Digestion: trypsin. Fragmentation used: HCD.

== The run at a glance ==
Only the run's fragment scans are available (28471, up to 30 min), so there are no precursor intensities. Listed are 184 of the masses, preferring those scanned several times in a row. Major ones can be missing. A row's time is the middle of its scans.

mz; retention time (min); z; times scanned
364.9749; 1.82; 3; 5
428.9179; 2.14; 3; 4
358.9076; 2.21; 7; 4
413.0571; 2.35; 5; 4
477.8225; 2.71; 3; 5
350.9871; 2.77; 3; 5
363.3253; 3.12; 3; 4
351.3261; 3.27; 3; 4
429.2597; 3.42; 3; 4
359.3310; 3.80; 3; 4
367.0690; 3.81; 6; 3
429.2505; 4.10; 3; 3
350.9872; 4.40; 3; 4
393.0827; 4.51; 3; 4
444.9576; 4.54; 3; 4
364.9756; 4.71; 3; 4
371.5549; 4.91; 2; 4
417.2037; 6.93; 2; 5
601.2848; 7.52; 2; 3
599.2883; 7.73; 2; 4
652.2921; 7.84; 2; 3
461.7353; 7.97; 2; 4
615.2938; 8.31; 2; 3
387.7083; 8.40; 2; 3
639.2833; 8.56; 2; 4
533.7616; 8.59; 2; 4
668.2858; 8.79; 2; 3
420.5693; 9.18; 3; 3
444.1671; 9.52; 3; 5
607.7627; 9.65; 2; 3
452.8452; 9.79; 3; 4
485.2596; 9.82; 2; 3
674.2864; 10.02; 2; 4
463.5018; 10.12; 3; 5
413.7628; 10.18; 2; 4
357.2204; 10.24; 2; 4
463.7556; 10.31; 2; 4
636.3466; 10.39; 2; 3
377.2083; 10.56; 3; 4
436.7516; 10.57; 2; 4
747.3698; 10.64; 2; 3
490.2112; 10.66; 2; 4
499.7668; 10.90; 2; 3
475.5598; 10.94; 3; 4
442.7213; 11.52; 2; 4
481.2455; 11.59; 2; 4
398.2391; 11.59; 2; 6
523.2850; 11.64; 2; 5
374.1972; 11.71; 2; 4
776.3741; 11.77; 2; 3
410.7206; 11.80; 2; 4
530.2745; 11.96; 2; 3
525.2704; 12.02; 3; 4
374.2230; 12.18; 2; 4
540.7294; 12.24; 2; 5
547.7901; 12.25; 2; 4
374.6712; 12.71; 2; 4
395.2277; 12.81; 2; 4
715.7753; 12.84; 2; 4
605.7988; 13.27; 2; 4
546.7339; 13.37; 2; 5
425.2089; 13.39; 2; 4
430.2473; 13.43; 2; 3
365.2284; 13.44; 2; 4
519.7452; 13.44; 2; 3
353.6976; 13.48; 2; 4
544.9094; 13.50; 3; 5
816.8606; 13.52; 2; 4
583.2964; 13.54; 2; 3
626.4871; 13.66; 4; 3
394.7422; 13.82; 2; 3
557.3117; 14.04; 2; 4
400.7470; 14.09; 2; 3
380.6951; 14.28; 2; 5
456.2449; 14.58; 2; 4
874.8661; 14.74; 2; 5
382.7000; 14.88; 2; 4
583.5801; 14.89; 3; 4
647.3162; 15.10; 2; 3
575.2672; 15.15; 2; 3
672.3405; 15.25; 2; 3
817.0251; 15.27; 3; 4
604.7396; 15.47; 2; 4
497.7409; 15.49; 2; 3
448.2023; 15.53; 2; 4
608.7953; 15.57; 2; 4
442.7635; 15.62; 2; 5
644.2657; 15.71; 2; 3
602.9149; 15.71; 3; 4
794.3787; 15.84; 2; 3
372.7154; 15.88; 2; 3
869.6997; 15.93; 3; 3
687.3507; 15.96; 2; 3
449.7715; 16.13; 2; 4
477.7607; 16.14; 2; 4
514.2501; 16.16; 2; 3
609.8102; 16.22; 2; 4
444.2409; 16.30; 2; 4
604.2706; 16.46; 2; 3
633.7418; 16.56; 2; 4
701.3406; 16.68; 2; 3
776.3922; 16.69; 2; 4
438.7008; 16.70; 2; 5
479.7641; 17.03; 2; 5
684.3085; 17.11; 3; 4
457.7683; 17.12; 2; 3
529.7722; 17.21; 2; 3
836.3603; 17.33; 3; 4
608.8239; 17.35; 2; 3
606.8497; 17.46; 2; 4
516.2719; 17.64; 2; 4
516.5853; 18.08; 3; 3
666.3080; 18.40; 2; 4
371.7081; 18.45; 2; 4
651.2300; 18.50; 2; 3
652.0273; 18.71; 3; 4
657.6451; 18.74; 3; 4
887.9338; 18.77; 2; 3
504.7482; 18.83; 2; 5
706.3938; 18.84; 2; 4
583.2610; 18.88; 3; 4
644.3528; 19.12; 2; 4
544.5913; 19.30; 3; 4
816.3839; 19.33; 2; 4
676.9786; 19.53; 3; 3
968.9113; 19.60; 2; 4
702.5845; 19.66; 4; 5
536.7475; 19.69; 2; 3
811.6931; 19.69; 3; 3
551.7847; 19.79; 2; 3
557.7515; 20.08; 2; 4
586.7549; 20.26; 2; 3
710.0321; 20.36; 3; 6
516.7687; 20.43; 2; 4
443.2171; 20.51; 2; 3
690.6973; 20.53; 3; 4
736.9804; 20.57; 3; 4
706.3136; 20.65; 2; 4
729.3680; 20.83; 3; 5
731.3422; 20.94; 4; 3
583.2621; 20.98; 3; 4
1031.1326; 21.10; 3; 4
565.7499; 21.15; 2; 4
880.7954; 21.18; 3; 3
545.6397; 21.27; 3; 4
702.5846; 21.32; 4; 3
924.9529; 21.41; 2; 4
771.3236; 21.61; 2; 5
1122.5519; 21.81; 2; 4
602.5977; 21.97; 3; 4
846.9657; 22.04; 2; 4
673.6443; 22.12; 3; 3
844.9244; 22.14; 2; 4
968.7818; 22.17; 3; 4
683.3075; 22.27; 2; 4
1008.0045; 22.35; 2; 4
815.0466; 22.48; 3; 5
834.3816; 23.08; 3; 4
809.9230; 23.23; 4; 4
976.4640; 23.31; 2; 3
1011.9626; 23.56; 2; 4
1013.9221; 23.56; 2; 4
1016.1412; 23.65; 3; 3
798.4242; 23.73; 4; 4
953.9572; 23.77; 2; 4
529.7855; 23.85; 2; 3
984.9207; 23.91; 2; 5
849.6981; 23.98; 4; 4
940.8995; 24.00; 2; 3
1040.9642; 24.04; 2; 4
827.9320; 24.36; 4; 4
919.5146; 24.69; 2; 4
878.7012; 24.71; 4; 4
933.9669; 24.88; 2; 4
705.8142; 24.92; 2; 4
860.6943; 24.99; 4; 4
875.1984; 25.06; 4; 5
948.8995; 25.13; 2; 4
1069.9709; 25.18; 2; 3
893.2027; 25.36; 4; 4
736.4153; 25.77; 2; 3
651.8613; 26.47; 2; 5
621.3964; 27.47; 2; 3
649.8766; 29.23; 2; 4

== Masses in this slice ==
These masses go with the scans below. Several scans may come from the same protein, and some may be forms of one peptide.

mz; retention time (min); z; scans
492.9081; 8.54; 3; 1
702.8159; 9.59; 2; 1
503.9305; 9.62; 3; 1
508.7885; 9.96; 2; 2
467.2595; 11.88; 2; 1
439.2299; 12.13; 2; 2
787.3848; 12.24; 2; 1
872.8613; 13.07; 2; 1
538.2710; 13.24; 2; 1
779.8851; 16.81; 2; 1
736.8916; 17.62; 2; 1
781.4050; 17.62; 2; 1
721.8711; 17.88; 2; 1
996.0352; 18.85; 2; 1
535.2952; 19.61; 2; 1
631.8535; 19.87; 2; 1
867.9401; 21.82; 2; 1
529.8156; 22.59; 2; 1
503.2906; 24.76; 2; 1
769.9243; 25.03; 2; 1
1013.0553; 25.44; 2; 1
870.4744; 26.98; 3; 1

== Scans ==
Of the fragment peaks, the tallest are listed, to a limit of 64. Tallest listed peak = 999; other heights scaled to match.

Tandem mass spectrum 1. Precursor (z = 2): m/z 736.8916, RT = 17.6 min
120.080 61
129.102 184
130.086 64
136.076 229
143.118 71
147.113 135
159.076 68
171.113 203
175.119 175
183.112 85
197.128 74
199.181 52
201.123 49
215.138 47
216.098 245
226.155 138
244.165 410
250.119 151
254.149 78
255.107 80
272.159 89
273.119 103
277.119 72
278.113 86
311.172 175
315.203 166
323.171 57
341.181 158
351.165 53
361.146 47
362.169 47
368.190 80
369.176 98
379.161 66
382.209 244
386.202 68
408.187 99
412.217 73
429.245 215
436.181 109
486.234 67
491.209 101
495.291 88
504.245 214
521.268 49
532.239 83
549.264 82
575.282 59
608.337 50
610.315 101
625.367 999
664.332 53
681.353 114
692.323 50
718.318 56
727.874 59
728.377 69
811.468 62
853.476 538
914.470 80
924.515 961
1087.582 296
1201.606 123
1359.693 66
Matched peaks:
147.113  y1 +K
244.165  y2 +P
315.203  y3 +A
429.245  y4 +N
625.367  y6 +PV
853.476  y8 +DL
924.515  y9 +A
1087.582  y10 +Y
1201.606  y11 +N
1359.693  y13 +GT
171.113  b2 +IG
272.159  b3 +T
386.202  b4 +N
549.264  b5 +Y
129.102  y1-H2O
130.086  y1-NH3
226.155  y2-H2O
412.217  y4-NH3
608.337  y6-NH3
254.149  b3-H2O
368.190  b4-H2O
369.176  b4-NH3
532.239  b5-NH3
143.118  a2
521.268  a5
728.377  parent-NH3 2+
159.076  internal GT
197.128  internal PV
216.098  internal TN
250.119  internal NY-CO
255.107  internal GTN-H2O
273.119  internal GTN
278.113  internal NY
311.172  internal PVN
379.161  internal TNY
382.209  internal PVNA
436.181  internal GTNY
136.076  imm. Y
Top candidate: IGTNYADLPVNAPK
Certainty: near certain

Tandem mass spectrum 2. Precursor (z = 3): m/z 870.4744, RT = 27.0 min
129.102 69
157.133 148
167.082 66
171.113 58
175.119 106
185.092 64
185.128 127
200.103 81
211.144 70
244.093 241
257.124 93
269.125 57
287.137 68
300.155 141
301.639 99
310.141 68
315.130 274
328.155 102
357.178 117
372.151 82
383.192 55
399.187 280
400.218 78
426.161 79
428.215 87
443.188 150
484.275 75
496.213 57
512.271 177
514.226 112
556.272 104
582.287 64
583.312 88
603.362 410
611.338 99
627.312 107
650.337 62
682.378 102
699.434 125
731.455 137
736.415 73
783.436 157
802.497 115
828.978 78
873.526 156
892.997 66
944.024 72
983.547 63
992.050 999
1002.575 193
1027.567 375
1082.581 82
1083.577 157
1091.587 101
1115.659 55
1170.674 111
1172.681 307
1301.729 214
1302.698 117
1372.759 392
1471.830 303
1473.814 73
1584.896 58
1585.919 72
Matched peaks:
175.119  y1 +R
603.362  y5
731.455  y6 +K
802.497  y7 +A
873.526  y8 +A
1002.575  y9 +E
1115.659  y10 +L
1172.681  y11 +G
1301.729  y12 +E
1372.759  y13 +A
1471.830  y14 +V
736.415  y14 2+
1584.896  y15 +I
892.997  y17 2+ +EA
992.050  y19 2+ +PT
1027.567  y20 2+ +A
1091.587  y21 2+ +Q
185.128  b2 +IA
300.155  b3 +D
357.178  b4 +G
428.215  b5 +A
556.272  b6 +Q
627.312  b7 +A
983.547  y19-NH3 2+
1082.581  y21-H2O 2+
157.133  a2
400.218  a5
171.113  internal VA
200.103  internal AQ
244.093  internal ADG
257.124  internal GAQ
315.130  internal ADGA
372.151  internal DGAQ
399.187  internal APTE
512.271  internal PTEAI
611.338  internal PTEAIV
Top candidate: IADGAQAPTEAIVAEGLEAAKPFIAR
Certainty: near certain

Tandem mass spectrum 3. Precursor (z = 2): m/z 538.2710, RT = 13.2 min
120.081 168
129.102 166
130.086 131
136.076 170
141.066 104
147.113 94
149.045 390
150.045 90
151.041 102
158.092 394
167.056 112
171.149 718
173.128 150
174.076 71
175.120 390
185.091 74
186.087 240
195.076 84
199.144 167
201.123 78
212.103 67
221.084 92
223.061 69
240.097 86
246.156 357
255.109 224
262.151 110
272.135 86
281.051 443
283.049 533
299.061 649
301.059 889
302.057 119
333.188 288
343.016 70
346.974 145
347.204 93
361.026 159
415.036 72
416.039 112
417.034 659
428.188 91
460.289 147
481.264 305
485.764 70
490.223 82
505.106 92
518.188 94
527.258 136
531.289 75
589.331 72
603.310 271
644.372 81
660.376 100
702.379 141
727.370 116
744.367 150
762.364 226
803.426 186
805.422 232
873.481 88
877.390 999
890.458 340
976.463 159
Matched peaks:
175.120  y1 +R
246.156  y2 +A
490.223  y4 +ED
603.310  y5 +L
702.379  y6 +V
803.426  y7 +T
890.458  y8 +S
186.087  b2 +NA
255.109  b3-H2O
158.092  a2
Top candidate: NASTVLEDAR
Certainty: near certain

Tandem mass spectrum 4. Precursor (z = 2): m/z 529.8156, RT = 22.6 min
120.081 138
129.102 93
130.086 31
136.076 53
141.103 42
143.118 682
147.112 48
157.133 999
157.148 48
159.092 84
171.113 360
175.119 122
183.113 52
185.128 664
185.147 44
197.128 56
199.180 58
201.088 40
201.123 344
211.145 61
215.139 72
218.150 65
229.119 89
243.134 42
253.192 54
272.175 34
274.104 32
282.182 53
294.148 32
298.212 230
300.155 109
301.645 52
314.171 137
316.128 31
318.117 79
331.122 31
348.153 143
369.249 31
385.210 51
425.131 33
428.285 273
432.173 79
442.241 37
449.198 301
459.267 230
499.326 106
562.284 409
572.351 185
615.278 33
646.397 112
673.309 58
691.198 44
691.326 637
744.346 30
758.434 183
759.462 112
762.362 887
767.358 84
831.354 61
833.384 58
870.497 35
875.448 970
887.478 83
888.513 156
Matched peaks:
147.112  y1 +K
218.150  y2 +A
428.285  y4 +PL
499.326  y5 +A
646.397  y6 +F
759.462  y7 +L
888.513  y8 +E
171.113  b2 +AV
300.155  b3 +E
129.102  y1-H2O
130.086  y1-NH3
201.123  y2-NH3
870.497  y8-H2O
143.118  a2
282.182  internal APL
120.081  imm. F
Top candidate: AVELFAPLAK
Certainty: near certain

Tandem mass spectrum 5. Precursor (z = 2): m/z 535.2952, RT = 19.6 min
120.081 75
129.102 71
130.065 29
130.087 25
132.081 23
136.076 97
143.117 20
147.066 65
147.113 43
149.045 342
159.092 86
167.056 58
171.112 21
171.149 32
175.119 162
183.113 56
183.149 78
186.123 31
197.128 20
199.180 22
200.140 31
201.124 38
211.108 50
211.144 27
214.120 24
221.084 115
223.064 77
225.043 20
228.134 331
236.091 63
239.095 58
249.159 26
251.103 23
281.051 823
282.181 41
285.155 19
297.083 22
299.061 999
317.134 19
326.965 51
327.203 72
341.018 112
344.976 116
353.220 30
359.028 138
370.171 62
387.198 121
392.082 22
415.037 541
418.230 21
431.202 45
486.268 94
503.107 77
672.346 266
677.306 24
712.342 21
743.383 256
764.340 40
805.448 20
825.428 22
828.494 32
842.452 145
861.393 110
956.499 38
Matched peaks:
175.119  y1 +R
387.198  y3 +PD
486.268  y4 +V
672.346  y5 +W
743.383  y6 +A
842.452  y7 +V
956.499  y8 +N
228.134  b2 +LN
327.203  b3 +V
370.171  y3-NH3
825.428  y7-NH3
211.108  b2-NH3
200.140  a2
285.155  internal NVA
159.092  imm. W
Top candidate: LNVAWVPDR
Certainty: near certain

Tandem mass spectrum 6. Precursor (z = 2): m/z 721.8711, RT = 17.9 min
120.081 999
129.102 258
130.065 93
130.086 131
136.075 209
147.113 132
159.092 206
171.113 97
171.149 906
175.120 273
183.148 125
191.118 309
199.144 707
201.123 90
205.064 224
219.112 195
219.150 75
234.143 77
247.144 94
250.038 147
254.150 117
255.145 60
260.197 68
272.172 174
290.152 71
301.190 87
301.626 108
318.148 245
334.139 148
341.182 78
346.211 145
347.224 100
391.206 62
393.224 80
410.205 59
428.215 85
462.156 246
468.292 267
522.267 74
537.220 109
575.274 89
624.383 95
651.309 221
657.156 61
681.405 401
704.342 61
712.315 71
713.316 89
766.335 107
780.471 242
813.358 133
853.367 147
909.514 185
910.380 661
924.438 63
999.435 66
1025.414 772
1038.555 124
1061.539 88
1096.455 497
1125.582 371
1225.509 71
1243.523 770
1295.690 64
Matched peaks:
175.120  y1 +R
272.172  y2 +P
468.292  y4 +PV
624.383  y6 +GV
681.405  y7 +G
780.471  y8 +V
909.514  y9 +E
1038.555  y10 +E
1125.582  y11 +S
1295.690  y13 +GL
205.064  b2 +M(ox)G
318.148  b3 +L
255.145  y2-NH3
254.150  b3-CH4SO
341.182  b4-CH4SO
290.152  a3
Top candidate: M(ox)GLSEEVGGVPVPR
Certainty: near certain

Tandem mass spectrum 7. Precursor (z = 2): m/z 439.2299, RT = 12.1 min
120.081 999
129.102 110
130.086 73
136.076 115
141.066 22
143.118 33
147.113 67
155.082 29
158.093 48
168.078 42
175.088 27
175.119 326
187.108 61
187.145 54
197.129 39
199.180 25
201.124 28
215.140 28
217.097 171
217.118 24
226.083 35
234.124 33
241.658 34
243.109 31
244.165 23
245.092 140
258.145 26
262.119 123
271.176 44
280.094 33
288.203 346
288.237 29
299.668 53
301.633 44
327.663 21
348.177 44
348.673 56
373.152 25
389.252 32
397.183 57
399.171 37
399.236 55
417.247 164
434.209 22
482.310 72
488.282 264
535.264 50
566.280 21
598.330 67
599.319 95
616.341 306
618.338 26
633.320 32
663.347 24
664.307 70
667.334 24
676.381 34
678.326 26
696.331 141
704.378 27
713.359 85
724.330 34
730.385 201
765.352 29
Matched peaks:
175.119  y1 +R
288.203  y2 +L
417.247  y3 +E
488.282  y4 +A
616.341  y5 +Q
730.385  y6 +N
262.119  b2 +FN
158.093  y1-NH3
271.176  y2-NH3
399.236  y3-H2O
598.330  y5-H2O
599.319  y5-NH3
299.668  y5-H2O 2+
713.359  y6-NH3
245.092  b2-NH3
373.152  b3-NH3
234.124  a2
243.109  internal NQ
120.081  imm. F
Top candidate: FNQAELR
Certainty: near certain

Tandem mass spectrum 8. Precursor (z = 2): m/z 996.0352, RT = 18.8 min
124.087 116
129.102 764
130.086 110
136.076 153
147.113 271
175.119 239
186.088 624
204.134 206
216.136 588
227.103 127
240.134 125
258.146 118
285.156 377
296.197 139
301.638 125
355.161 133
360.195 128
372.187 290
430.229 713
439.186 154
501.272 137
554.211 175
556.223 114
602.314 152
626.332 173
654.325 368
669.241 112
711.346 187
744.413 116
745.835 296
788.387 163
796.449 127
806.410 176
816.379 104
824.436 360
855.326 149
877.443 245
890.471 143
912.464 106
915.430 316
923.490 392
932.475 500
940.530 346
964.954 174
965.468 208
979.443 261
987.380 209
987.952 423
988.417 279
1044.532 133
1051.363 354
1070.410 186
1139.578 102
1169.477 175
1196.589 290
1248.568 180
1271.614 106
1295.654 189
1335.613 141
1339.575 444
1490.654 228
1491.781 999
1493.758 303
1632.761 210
Matched peaks:
147.113  y1 +K
204.134  y2 +G
430.229  y4 +PE
501.272  y5 +A
602.314  y6 +T
806.410  y8 +GF
877.443  y9 +A
1139.578  y11 +YV
1196.589  y12 +G
1295.654  y13 +V
1491.781  y15 +PV
186.088  b2 +AN
285.156  b3 +V
372.187  b4 +S
129.102  y1-H2O
130.086  y1-NH3
788.387  y8-H2O
355.161  b4-NH3
296.197  internal PVV
136.076  imm. Y
Top candidate: ANVSKPVVGYVAGFTAPEGK
Certainty: likely

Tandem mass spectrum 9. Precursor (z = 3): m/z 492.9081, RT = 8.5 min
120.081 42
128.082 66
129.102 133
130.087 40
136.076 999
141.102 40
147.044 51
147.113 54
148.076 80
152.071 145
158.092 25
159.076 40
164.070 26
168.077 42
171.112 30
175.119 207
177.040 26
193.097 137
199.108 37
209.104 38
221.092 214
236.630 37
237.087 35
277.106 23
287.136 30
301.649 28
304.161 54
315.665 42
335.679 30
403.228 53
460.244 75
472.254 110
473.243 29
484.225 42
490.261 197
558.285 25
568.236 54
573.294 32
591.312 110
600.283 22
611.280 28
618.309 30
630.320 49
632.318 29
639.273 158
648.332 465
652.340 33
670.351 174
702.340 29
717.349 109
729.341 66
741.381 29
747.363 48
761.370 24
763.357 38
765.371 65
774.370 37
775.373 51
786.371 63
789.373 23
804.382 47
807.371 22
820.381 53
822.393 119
Matched peaks:
175.119  y1 +R
304.161  y2 +E
472.254  y4 +PA
236.630  y4 2+
573.294  y5 +T
670.351  y6 +P
335.679  y6 2+
741.381  y7 +A
209.104  b2 +HA
568.236  b5 +TEE
639.273  b6 +A
807.371  b8 +PA
158.092  y1-NH3
287.136  y2-NH3
652.340  y6-H2O
611.280  a6
Top candidate: HATEEAPAPTPAER
Certainty: near certain

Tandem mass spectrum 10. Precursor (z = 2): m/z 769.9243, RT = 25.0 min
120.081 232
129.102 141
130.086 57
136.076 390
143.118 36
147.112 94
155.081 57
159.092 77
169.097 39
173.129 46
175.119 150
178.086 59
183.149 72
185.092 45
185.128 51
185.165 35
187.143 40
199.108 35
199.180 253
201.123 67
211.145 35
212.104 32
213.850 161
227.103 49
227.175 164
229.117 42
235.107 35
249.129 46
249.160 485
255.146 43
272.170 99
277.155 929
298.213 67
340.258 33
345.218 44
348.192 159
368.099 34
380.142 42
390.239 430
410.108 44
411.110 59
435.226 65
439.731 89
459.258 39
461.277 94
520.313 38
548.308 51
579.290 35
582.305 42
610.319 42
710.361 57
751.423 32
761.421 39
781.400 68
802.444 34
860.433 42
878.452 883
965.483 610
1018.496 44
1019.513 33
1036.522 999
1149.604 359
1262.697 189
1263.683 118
Matched peaks:
175.119  y1 +R
272.170  y2 +P
582.305  y4 +YF
710.361  y6 +GA
781.400  y7 +A
878.452  y8 +P
439.731  y8 2+
965.483  y9 +S
1036.522  y10 +A
1149.604  y11 +I
1262.697  y12 +L
277.155  b2 +YL
390.239  b3 +L
255.146  y2-NH3
249.160  a2
169.097  internal PA
185.092  internal SP
185.128  internal IA
199.180  internal LL-CO
227.175  internal LL
235.107  internal AY
298.213  internal LIA
340.258  internal LLI
120.081  imm. F
136.076  imm. Y
Top candidate: YLLIASPAGAYFPR
Certainty: near certain

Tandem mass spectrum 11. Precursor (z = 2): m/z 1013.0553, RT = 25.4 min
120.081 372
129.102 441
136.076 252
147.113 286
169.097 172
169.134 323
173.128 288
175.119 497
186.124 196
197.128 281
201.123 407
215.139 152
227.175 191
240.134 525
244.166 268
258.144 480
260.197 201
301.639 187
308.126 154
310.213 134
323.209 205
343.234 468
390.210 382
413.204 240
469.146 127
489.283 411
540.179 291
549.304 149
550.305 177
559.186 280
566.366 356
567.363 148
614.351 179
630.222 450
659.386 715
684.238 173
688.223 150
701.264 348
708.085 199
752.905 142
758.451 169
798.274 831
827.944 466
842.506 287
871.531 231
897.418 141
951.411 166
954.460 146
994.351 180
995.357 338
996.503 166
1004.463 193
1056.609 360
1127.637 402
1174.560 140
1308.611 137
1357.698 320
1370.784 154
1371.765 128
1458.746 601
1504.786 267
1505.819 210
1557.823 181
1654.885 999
Matched peaks:
175.119  y1 +R
390.210  y3 +TN
489.283  y4 +V
659.386  y6 +GI
758.451  y7 +V
871.531  y8 +L
1056.609  y10 +GQ
1127.637  y11 +A
1357.698  y13 +DD
1458.746  y14 +T
1557.823  y15 +V
1654.885  y16 +P
827.944  y16 2+
201.123  b2 +IS
258.144  b3 +G
240.134  b3-H2O
173.128  a2
310.213  internal LPV
413.204  internal PVTD
Top candidate: ISGLPVTDDAGQLVGIVTNR
Certainty: near certain

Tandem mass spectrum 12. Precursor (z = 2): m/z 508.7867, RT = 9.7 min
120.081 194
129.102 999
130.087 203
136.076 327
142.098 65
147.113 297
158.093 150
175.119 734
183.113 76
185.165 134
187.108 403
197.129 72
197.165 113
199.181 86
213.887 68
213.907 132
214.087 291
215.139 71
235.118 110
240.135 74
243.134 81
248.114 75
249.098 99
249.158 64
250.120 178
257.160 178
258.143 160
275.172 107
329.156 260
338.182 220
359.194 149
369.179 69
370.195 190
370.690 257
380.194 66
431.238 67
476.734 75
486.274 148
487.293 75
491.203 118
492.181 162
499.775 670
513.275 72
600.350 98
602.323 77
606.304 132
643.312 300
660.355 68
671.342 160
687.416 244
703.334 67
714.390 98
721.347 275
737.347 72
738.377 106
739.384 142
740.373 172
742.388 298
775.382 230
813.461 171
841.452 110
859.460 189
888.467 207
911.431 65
Matched peaks:
175.119  y1 +R
687.416  y7
859.460  y9 +GD
329.156  b3 +RGD
513.275  b5 +AI
671.342  b7 +TG
742.388  b8 +A
841.452  b9 +V
158.093  y1-NH3
257.160  y2-NH3
486.274  y5-NH3
714.390  a8
813.461  a9
499.775  parent-NH3 2+
Top candidate: RGDAITGAVR selected as M+1
Certainty: very likely

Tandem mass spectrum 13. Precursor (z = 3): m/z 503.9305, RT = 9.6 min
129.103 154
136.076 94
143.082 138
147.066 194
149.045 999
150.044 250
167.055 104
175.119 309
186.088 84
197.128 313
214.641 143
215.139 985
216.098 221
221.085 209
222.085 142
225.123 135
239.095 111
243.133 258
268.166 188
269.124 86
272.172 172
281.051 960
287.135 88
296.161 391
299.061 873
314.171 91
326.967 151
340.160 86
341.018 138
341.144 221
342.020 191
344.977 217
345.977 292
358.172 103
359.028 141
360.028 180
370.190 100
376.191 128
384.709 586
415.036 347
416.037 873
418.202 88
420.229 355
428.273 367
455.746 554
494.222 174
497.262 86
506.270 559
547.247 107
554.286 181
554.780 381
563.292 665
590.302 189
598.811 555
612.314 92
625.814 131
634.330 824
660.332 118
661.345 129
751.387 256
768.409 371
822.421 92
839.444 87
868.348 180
Matched peaks:
175.119  y1 +R
272.172  y2 +P
428.273  y3 +R
214.641  y3 2+
768.409  y7
384.709  y7 2+
839.444  y8 +A
420.229  y8 2+
455.746  y9 2+ +A
506.270  y10 2+ +T
563.292  y11 2+ +N
598.811  y12 2+ +A
634.330  y13 2+ +A
243.133  b2 +EL
314.171  b3 +A
751.387  y7-NH3
822.421  y8-NH3
497.262  y10-H2O 2+
554.286  y11-H2O 2+
554.780  y11-NH3 2+
590.302  y12-NH3 2+
625.814  y13-NH3 2+
225.123  b2-H2O
296.161  b3-H2O
215.139  a2
143.082  internal AA
186.088  internal AN
216.098  internal NT
269.124  internal ANT-H2O
287.135  internal ANT
341.144  internal PAGD
358.172  internal AANT
Top candidate: ELAANTAAPAGDRPR
Certainty: near certain

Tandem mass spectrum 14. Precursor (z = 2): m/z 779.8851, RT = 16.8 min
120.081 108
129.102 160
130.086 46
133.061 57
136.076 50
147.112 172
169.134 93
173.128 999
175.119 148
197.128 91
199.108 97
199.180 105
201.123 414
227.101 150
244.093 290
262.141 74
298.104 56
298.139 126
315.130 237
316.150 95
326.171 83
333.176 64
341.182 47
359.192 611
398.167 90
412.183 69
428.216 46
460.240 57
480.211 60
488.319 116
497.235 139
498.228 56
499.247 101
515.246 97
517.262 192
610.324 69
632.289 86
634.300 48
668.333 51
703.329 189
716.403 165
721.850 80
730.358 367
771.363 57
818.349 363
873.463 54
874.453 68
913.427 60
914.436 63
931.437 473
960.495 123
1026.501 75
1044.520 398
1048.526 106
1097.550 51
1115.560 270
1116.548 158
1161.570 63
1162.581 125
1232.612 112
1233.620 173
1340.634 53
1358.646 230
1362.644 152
Matched peaks:
147.112  y1 +K
262.141  y2 +D
359.192  y3 +P
460.240  y4 +T
517.262  y5 +G
632.289  y6 +D
703.329  y7 +A
818.349  y8 +D
931.437  y9 +L
1044.520  y10 +L
1115.560  y11 +A
1358.646  y13 +DQ
201.123  b2 +TV
316.150  b3 +D
515.246  b5 +QA
129.102  y1-H2O
130.086  y1-NH3
341.182  y3-H2O
499.247  y5-H2O
913.427  y9-H2O
1026.501  y10-H2O
1097.550  y11-H2O
1340.634  y13-H2O
298.139  b3-H2O
497.235  b5-H2O
610.324  b6-H2O
173.128  a2
771.363  parent-NH3 2+
199.108  internal TP
244.093  internal DQ
315.130  internal DQA
428.216  internal DQAL
914.436  y9-H2O iso1
Top candidate: TVDQALLDADGTPDK
Certainty: near certain

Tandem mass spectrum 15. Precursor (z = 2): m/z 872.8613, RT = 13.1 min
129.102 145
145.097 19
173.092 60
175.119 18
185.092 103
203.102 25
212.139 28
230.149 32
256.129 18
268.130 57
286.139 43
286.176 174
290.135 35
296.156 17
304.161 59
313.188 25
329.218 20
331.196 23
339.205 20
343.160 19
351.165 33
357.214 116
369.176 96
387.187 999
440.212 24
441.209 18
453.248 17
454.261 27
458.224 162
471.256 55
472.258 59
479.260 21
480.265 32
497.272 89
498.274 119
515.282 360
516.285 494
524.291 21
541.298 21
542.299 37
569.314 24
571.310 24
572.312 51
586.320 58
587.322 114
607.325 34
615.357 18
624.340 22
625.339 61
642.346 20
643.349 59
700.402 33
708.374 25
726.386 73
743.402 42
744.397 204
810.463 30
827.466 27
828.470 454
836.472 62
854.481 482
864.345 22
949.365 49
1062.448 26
Matched peaks:
175.119  y1 +R
304.161  y2 +E
949.365  y8
1062.448  y9 +L
173.092  b2 +AT
145.097  a2
864.345  parent-NH3 2+
Top candidate: ATSGDNHLGGDDWDER
Certainty: very likely

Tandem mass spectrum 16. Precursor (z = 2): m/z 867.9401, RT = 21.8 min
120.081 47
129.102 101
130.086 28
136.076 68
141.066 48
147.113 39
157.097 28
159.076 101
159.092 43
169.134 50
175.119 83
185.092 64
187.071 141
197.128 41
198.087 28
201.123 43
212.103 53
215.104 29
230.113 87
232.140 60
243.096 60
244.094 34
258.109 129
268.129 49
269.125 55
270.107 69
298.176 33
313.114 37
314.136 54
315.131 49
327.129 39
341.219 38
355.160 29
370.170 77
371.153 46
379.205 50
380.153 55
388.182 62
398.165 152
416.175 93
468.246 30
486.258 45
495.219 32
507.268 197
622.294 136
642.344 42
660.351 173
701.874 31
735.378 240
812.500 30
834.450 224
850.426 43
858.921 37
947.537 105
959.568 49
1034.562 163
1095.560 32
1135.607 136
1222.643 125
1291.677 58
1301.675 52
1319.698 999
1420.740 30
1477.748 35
Matched peaks:
175.119  y1 +R
232.140  y2 +G
379.205  y3 +F
507.268  y4 +Q
622.294  y5 +D
735.378  y6 +L
834.450  y7 +V
947.537  y8 +L
1034.562  y9 +S
1135.607  y10 +T
1222.643  y11 +S
1319.698  y12 +P
660.351  y12 2+
1420.740  y13 +T
1477.748  y14 +G
187.071  b2 +GE
258.109  b3 +A
315.131  b4 +G
416.175  b5 +T
1301.675  y12-H2O
701.874  y13-H2O 2+
398.165  b5-H2O
495.219  b6-H2O
1095.560  b12-H2O
159.076  a2
230.113  a3
388.182  a5
858.921  parent-H2O 2+
157.097  internal PS-CO
185.092  internal PS
201.123  internal SL
244.094  internal DQ
486.258  internal PSTSL
120.081  imm. F
Top candidate: GEAGTPSTSLVLDQFGR
Certainty: near certain

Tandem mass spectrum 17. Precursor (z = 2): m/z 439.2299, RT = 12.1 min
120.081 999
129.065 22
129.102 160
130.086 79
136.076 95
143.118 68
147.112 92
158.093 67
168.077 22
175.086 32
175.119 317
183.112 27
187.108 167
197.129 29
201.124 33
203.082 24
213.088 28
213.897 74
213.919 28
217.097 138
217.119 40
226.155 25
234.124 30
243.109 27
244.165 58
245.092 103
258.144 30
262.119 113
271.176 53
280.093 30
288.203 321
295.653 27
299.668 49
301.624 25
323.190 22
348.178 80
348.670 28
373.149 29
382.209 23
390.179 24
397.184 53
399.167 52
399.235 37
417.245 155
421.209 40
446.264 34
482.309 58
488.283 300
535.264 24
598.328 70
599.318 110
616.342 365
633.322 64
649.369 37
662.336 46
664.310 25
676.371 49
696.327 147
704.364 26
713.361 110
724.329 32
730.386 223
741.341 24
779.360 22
Same precursor as scan 7 and at about the same time. Shared peaks include scan 7's b2, y1, y2, y3, y4, y5 and y6.
Matched peaks:
175.119  y1 +R
288.203  y2 +L
417.245  y3 +E
488.283  y4 +A
616.342  y5 +Q
730.386  y6 +N
262.119  b2 +FN
390.179  b3 +Q
158.093  y1-NH3
271.176  y2-NH3
399.235  y3-H2O
598.328  y5-H2O
599.318  y5-NH3
299.668  y5-H2O 2+
713.361  y6-NH3
245.092  b2-NH3
373.149  b3-NH3
234.124  a2
243.109  internal NQ
120.081  imm. F
Top candidate: FNQAELR
Certainty: near certain

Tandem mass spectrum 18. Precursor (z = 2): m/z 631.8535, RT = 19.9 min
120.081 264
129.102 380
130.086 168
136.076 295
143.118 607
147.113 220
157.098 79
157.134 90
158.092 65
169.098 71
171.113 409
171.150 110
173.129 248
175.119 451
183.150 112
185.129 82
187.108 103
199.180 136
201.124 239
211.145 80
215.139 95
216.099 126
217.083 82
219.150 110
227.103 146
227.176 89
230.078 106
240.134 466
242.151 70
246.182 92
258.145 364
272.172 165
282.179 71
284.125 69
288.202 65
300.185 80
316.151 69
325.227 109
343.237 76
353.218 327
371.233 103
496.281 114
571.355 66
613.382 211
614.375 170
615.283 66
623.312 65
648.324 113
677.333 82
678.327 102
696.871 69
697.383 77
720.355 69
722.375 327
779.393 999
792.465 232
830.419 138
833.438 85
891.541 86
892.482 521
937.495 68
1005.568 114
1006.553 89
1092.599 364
Matched peaks:
147.113  y1 +K
246.182  y2 +V
496.281  y4 +SY
722.375  y6 +PE
779.393  y7 +G
892.482  y8 +I
1005.568  y9 +L
1092.599  y10 +S
171.113  b2 +AV
258.145  b3 +S
371.233  b4 +L
129.102  y1-H2O
130.086  y1-NH3
240.134  b3-H2O
353.218  b4-H2O
143.118  a2
343.237  a4
169.098  internal VS-H2O
173.129  internal SL-CO
187.108  internal VS
199.180  internal LI-CO
201.124  internal SL
217.083  internal ES
227.103  internal PE
227.176  internal LI
284.125  internal GPE
136.076  imm. Y
Top candidate: AVSLIGPESYVK
Certainty: near certain

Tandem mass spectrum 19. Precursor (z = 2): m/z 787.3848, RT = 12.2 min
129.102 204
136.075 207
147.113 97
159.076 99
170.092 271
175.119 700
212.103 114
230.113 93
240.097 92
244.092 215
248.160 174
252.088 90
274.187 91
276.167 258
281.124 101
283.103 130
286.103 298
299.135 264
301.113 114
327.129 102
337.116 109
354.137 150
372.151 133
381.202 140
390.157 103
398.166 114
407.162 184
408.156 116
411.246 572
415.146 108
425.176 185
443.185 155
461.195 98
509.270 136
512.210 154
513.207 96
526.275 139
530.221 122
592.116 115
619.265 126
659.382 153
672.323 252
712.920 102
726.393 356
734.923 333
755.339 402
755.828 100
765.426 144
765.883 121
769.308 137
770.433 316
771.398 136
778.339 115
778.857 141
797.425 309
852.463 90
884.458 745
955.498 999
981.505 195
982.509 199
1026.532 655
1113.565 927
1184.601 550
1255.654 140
Matched peaks:
175.119  y1 +R
274.187  y2 +V
411.246  y3 +H
526.275  y4 +D
726.393  y6 +SI
797.425  y7 +A
884.458  y8 +S
955.498  y9 +A
1026.532  y10 +A
1113.565  y11 +S
1184.601  y12 +A
390.157  b5
461.195  b6 +A
619.265  b8 +SA
301.113  b4-H2O
372.151  b5-H2O
443.185  b6-H2O
530.221  b7-H2O
159.076  internal SA
212.103  internal SAA-H2O
230.113  internal SAA
Top candidate: GSSSAASAASASIDHVR
Certainty: near certain

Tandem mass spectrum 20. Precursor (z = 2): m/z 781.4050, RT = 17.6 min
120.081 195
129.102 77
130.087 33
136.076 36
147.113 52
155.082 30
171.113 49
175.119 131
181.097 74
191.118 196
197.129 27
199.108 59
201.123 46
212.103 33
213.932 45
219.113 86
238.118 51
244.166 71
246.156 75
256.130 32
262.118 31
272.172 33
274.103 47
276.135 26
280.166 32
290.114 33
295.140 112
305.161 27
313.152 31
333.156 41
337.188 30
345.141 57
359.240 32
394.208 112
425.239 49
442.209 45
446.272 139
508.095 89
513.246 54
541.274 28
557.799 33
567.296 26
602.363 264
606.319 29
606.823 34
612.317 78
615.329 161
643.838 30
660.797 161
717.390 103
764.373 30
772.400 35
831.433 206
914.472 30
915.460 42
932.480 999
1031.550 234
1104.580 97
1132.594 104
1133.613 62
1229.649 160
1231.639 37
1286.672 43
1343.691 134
Matched peaks:
175.119  y1 +R
246.156  y2 +A
359.240  y3 +I
446.272  y4 +S
602.363  y6 +GV
717.390  y7 +D
831.433  y8 +N
932.480  y9 +T
1031.550  y10 +V
1132.594  y11 +T
1229.649  y12 +P
615.329  y12 2+
1286.672  y13 +G
643.838  y13 2+
1343.691  y14 +G
219.113  b2 +AF
276.135  b3 +G
333.156  b4 +G
914.472  y9-H2O
915.460  y9-NH3
557.799  y11-H2O 2+
606.319  y12-H2O 2+
513.246  b6-H2O
612.317  b7-H2O
191.118  a2
305.161  a4
772.400  parent-H2O 2+
155.082  internal GP
171.113  internal PT-CO
181.097  internal PT-H2O
199.108  internal PT
201.123  internal TV
212.103  internal GGP
238.118  internal GPT-H2O
256.130  internal GPT
262.118  internal FGG
313.152  internal GGPT
120.081  imm. F
606.823  y12-H2O 2+ iso1
Top candidate: AFGGPTVTNDGVSIAR
Certainty: near certain

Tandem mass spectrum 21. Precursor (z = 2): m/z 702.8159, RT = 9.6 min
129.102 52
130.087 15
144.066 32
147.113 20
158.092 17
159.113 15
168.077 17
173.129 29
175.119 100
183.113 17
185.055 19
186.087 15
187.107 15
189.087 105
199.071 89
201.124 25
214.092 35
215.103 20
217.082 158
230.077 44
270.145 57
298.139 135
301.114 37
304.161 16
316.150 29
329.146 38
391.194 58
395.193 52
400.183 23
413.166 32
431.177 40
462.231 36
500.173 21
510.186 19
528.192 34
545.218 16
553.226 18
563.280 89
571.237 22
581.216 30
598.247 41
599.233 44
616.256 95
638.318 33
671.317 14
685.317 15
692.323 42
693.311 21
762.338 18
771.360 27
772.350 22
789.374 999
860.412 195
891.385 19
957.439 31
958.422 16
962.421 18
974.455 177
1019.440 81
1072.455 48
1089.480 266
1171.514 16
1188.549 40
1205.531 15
Matched peaks:
175.119  y1 +R
304.161  y2 +E
391.194  y3 +S
462.231  y4 +A
563.280  y5 +T
692.323  y6 +E
789.374  y7 +P
395.193  y7 2+
860.412  y8 +A
974.455  y9 +N
1089.480  y10 +D
1188.549  y11 +V
217.082  b2 +DT
316.150  b3 +V
431.177  b4 +D
545.218  b5 +N
616.256  b6 +A
158.092  y1-NH3
771.360  y7-H2O
772.350  y7-NH3
1072.455  y10-NH3
1171.514  y11-NH3
199.071  b2-H2O
298.139  b3-H2O
413.166  b4-H2O
528.192  b5-NH3
598.247  b6-H2O
599.233  b6-NH3
189.087  a2
173.129  internal TV-CO
183.113  internal TV-H2O
186.087  internal NA
187.107  internal VD-CO
201.124  internal TV
215.103  internal VD
230.077  internal DN
301.114  internal DNA
329.146  internal VDN
400.183  internal VDNA
Top candidate: DTVDNAPETASER
Certainty: near certain

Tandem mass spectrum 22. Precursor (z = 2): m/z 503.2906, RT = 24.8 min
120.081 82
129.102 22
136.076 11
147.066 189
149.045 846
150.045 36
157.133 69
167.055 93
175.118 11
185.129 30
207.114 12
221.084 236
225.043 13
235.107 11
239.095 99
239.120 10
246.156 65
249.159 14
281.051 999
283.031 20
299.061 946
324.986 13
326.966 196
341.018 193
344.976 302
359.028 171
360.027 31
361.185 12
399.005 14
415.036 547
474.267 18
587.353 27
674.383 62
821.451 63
Matched peaks:
175.118  y1 +R
246.156  y2 +A
361.185  y3 +D
474.267  y4 +L
587.353  y5 +L
674.383  y6 +S
821.451  y7 +F
185.129  b2 +AL
157.133  a2
120.081  imm. F
Top candidate: ALFSLLDAR
Certainty: very likely

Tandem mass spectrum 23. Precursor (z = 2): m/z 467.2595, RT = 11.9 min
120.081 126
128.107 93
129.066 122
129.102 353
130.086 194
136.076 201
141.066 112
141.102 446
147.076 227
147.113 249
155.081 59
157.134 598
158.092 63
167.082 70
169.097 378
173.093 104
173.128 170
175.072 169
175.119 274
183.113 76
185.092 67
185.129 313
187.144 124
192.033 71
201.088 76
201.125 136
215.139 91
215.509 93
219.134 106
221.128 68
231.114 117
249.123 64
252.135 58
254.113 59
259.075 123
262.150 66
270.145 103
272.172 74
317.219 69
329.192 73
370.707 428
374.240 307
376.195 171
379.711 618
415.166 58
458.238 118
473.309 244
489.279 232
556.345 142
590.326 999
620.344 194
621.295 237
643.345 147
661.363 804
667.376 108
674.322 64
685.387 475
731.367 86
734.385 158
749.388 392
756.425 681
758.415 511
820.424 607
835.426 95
Matched peaks:
317.219  y3 +GKL
473.309  y5 +GV
620.344  y6 +M(ox)
749.388  y7 +E
820.424  y8 +A
185.129  b2 +LA
674.322  b7
556.345  y6-CH4SO
685.387  y7-CH4SO
756.425  y8-CH4SO
157.134  a2
Top candidate: LAEM(ox)GVGKL
Certainty: near certain

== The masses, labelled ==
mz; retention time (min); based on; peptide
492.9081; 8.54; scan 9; HATEEAPAPTPAER
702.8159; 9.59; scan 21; DTVDNAPETASER
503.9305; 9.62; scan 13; ELAANTAAPAGDRPR
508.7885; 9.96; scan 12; RGDAITGAVR selected as M+1
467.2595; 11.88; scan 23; LAEM(ox)GVGKL
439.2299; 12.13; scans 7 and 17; FNQAELR
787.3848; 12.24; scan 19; GSSSAASAASASIDHVR
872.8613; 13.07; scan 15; ATSGDNHLGGDDWDER
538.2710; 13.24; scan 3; NASTVLEDAR
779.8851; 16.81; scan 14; TVDQALLDADGTPDK
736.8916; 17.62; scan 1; IGTNYADLPVNAPK
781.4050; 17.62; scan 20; AFGGPTVTNDGVSIAR
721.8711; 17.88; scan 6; M(ox)GLSEEVGGVPVPR
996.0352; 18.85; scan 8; ANVSKPVVGYVAGFTAPEGK (uncertain)
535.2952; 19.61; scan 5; LNVAWVPDR
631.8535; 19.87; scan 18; AVSLIGPESYVK
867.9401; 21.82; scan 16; GEAGTPSTSLVLDQFGR
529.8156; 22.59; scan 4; AVELFAPLAK
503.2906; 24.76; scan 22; ALFSLLDAR
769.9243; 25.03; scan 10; YLLIASPAGAYFPR
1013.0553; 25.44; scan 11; ISGLPVTDDAGQLVGIVTNR
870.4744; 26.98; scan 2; IADGAQAPTEAIVAEGLEAAKPFIAR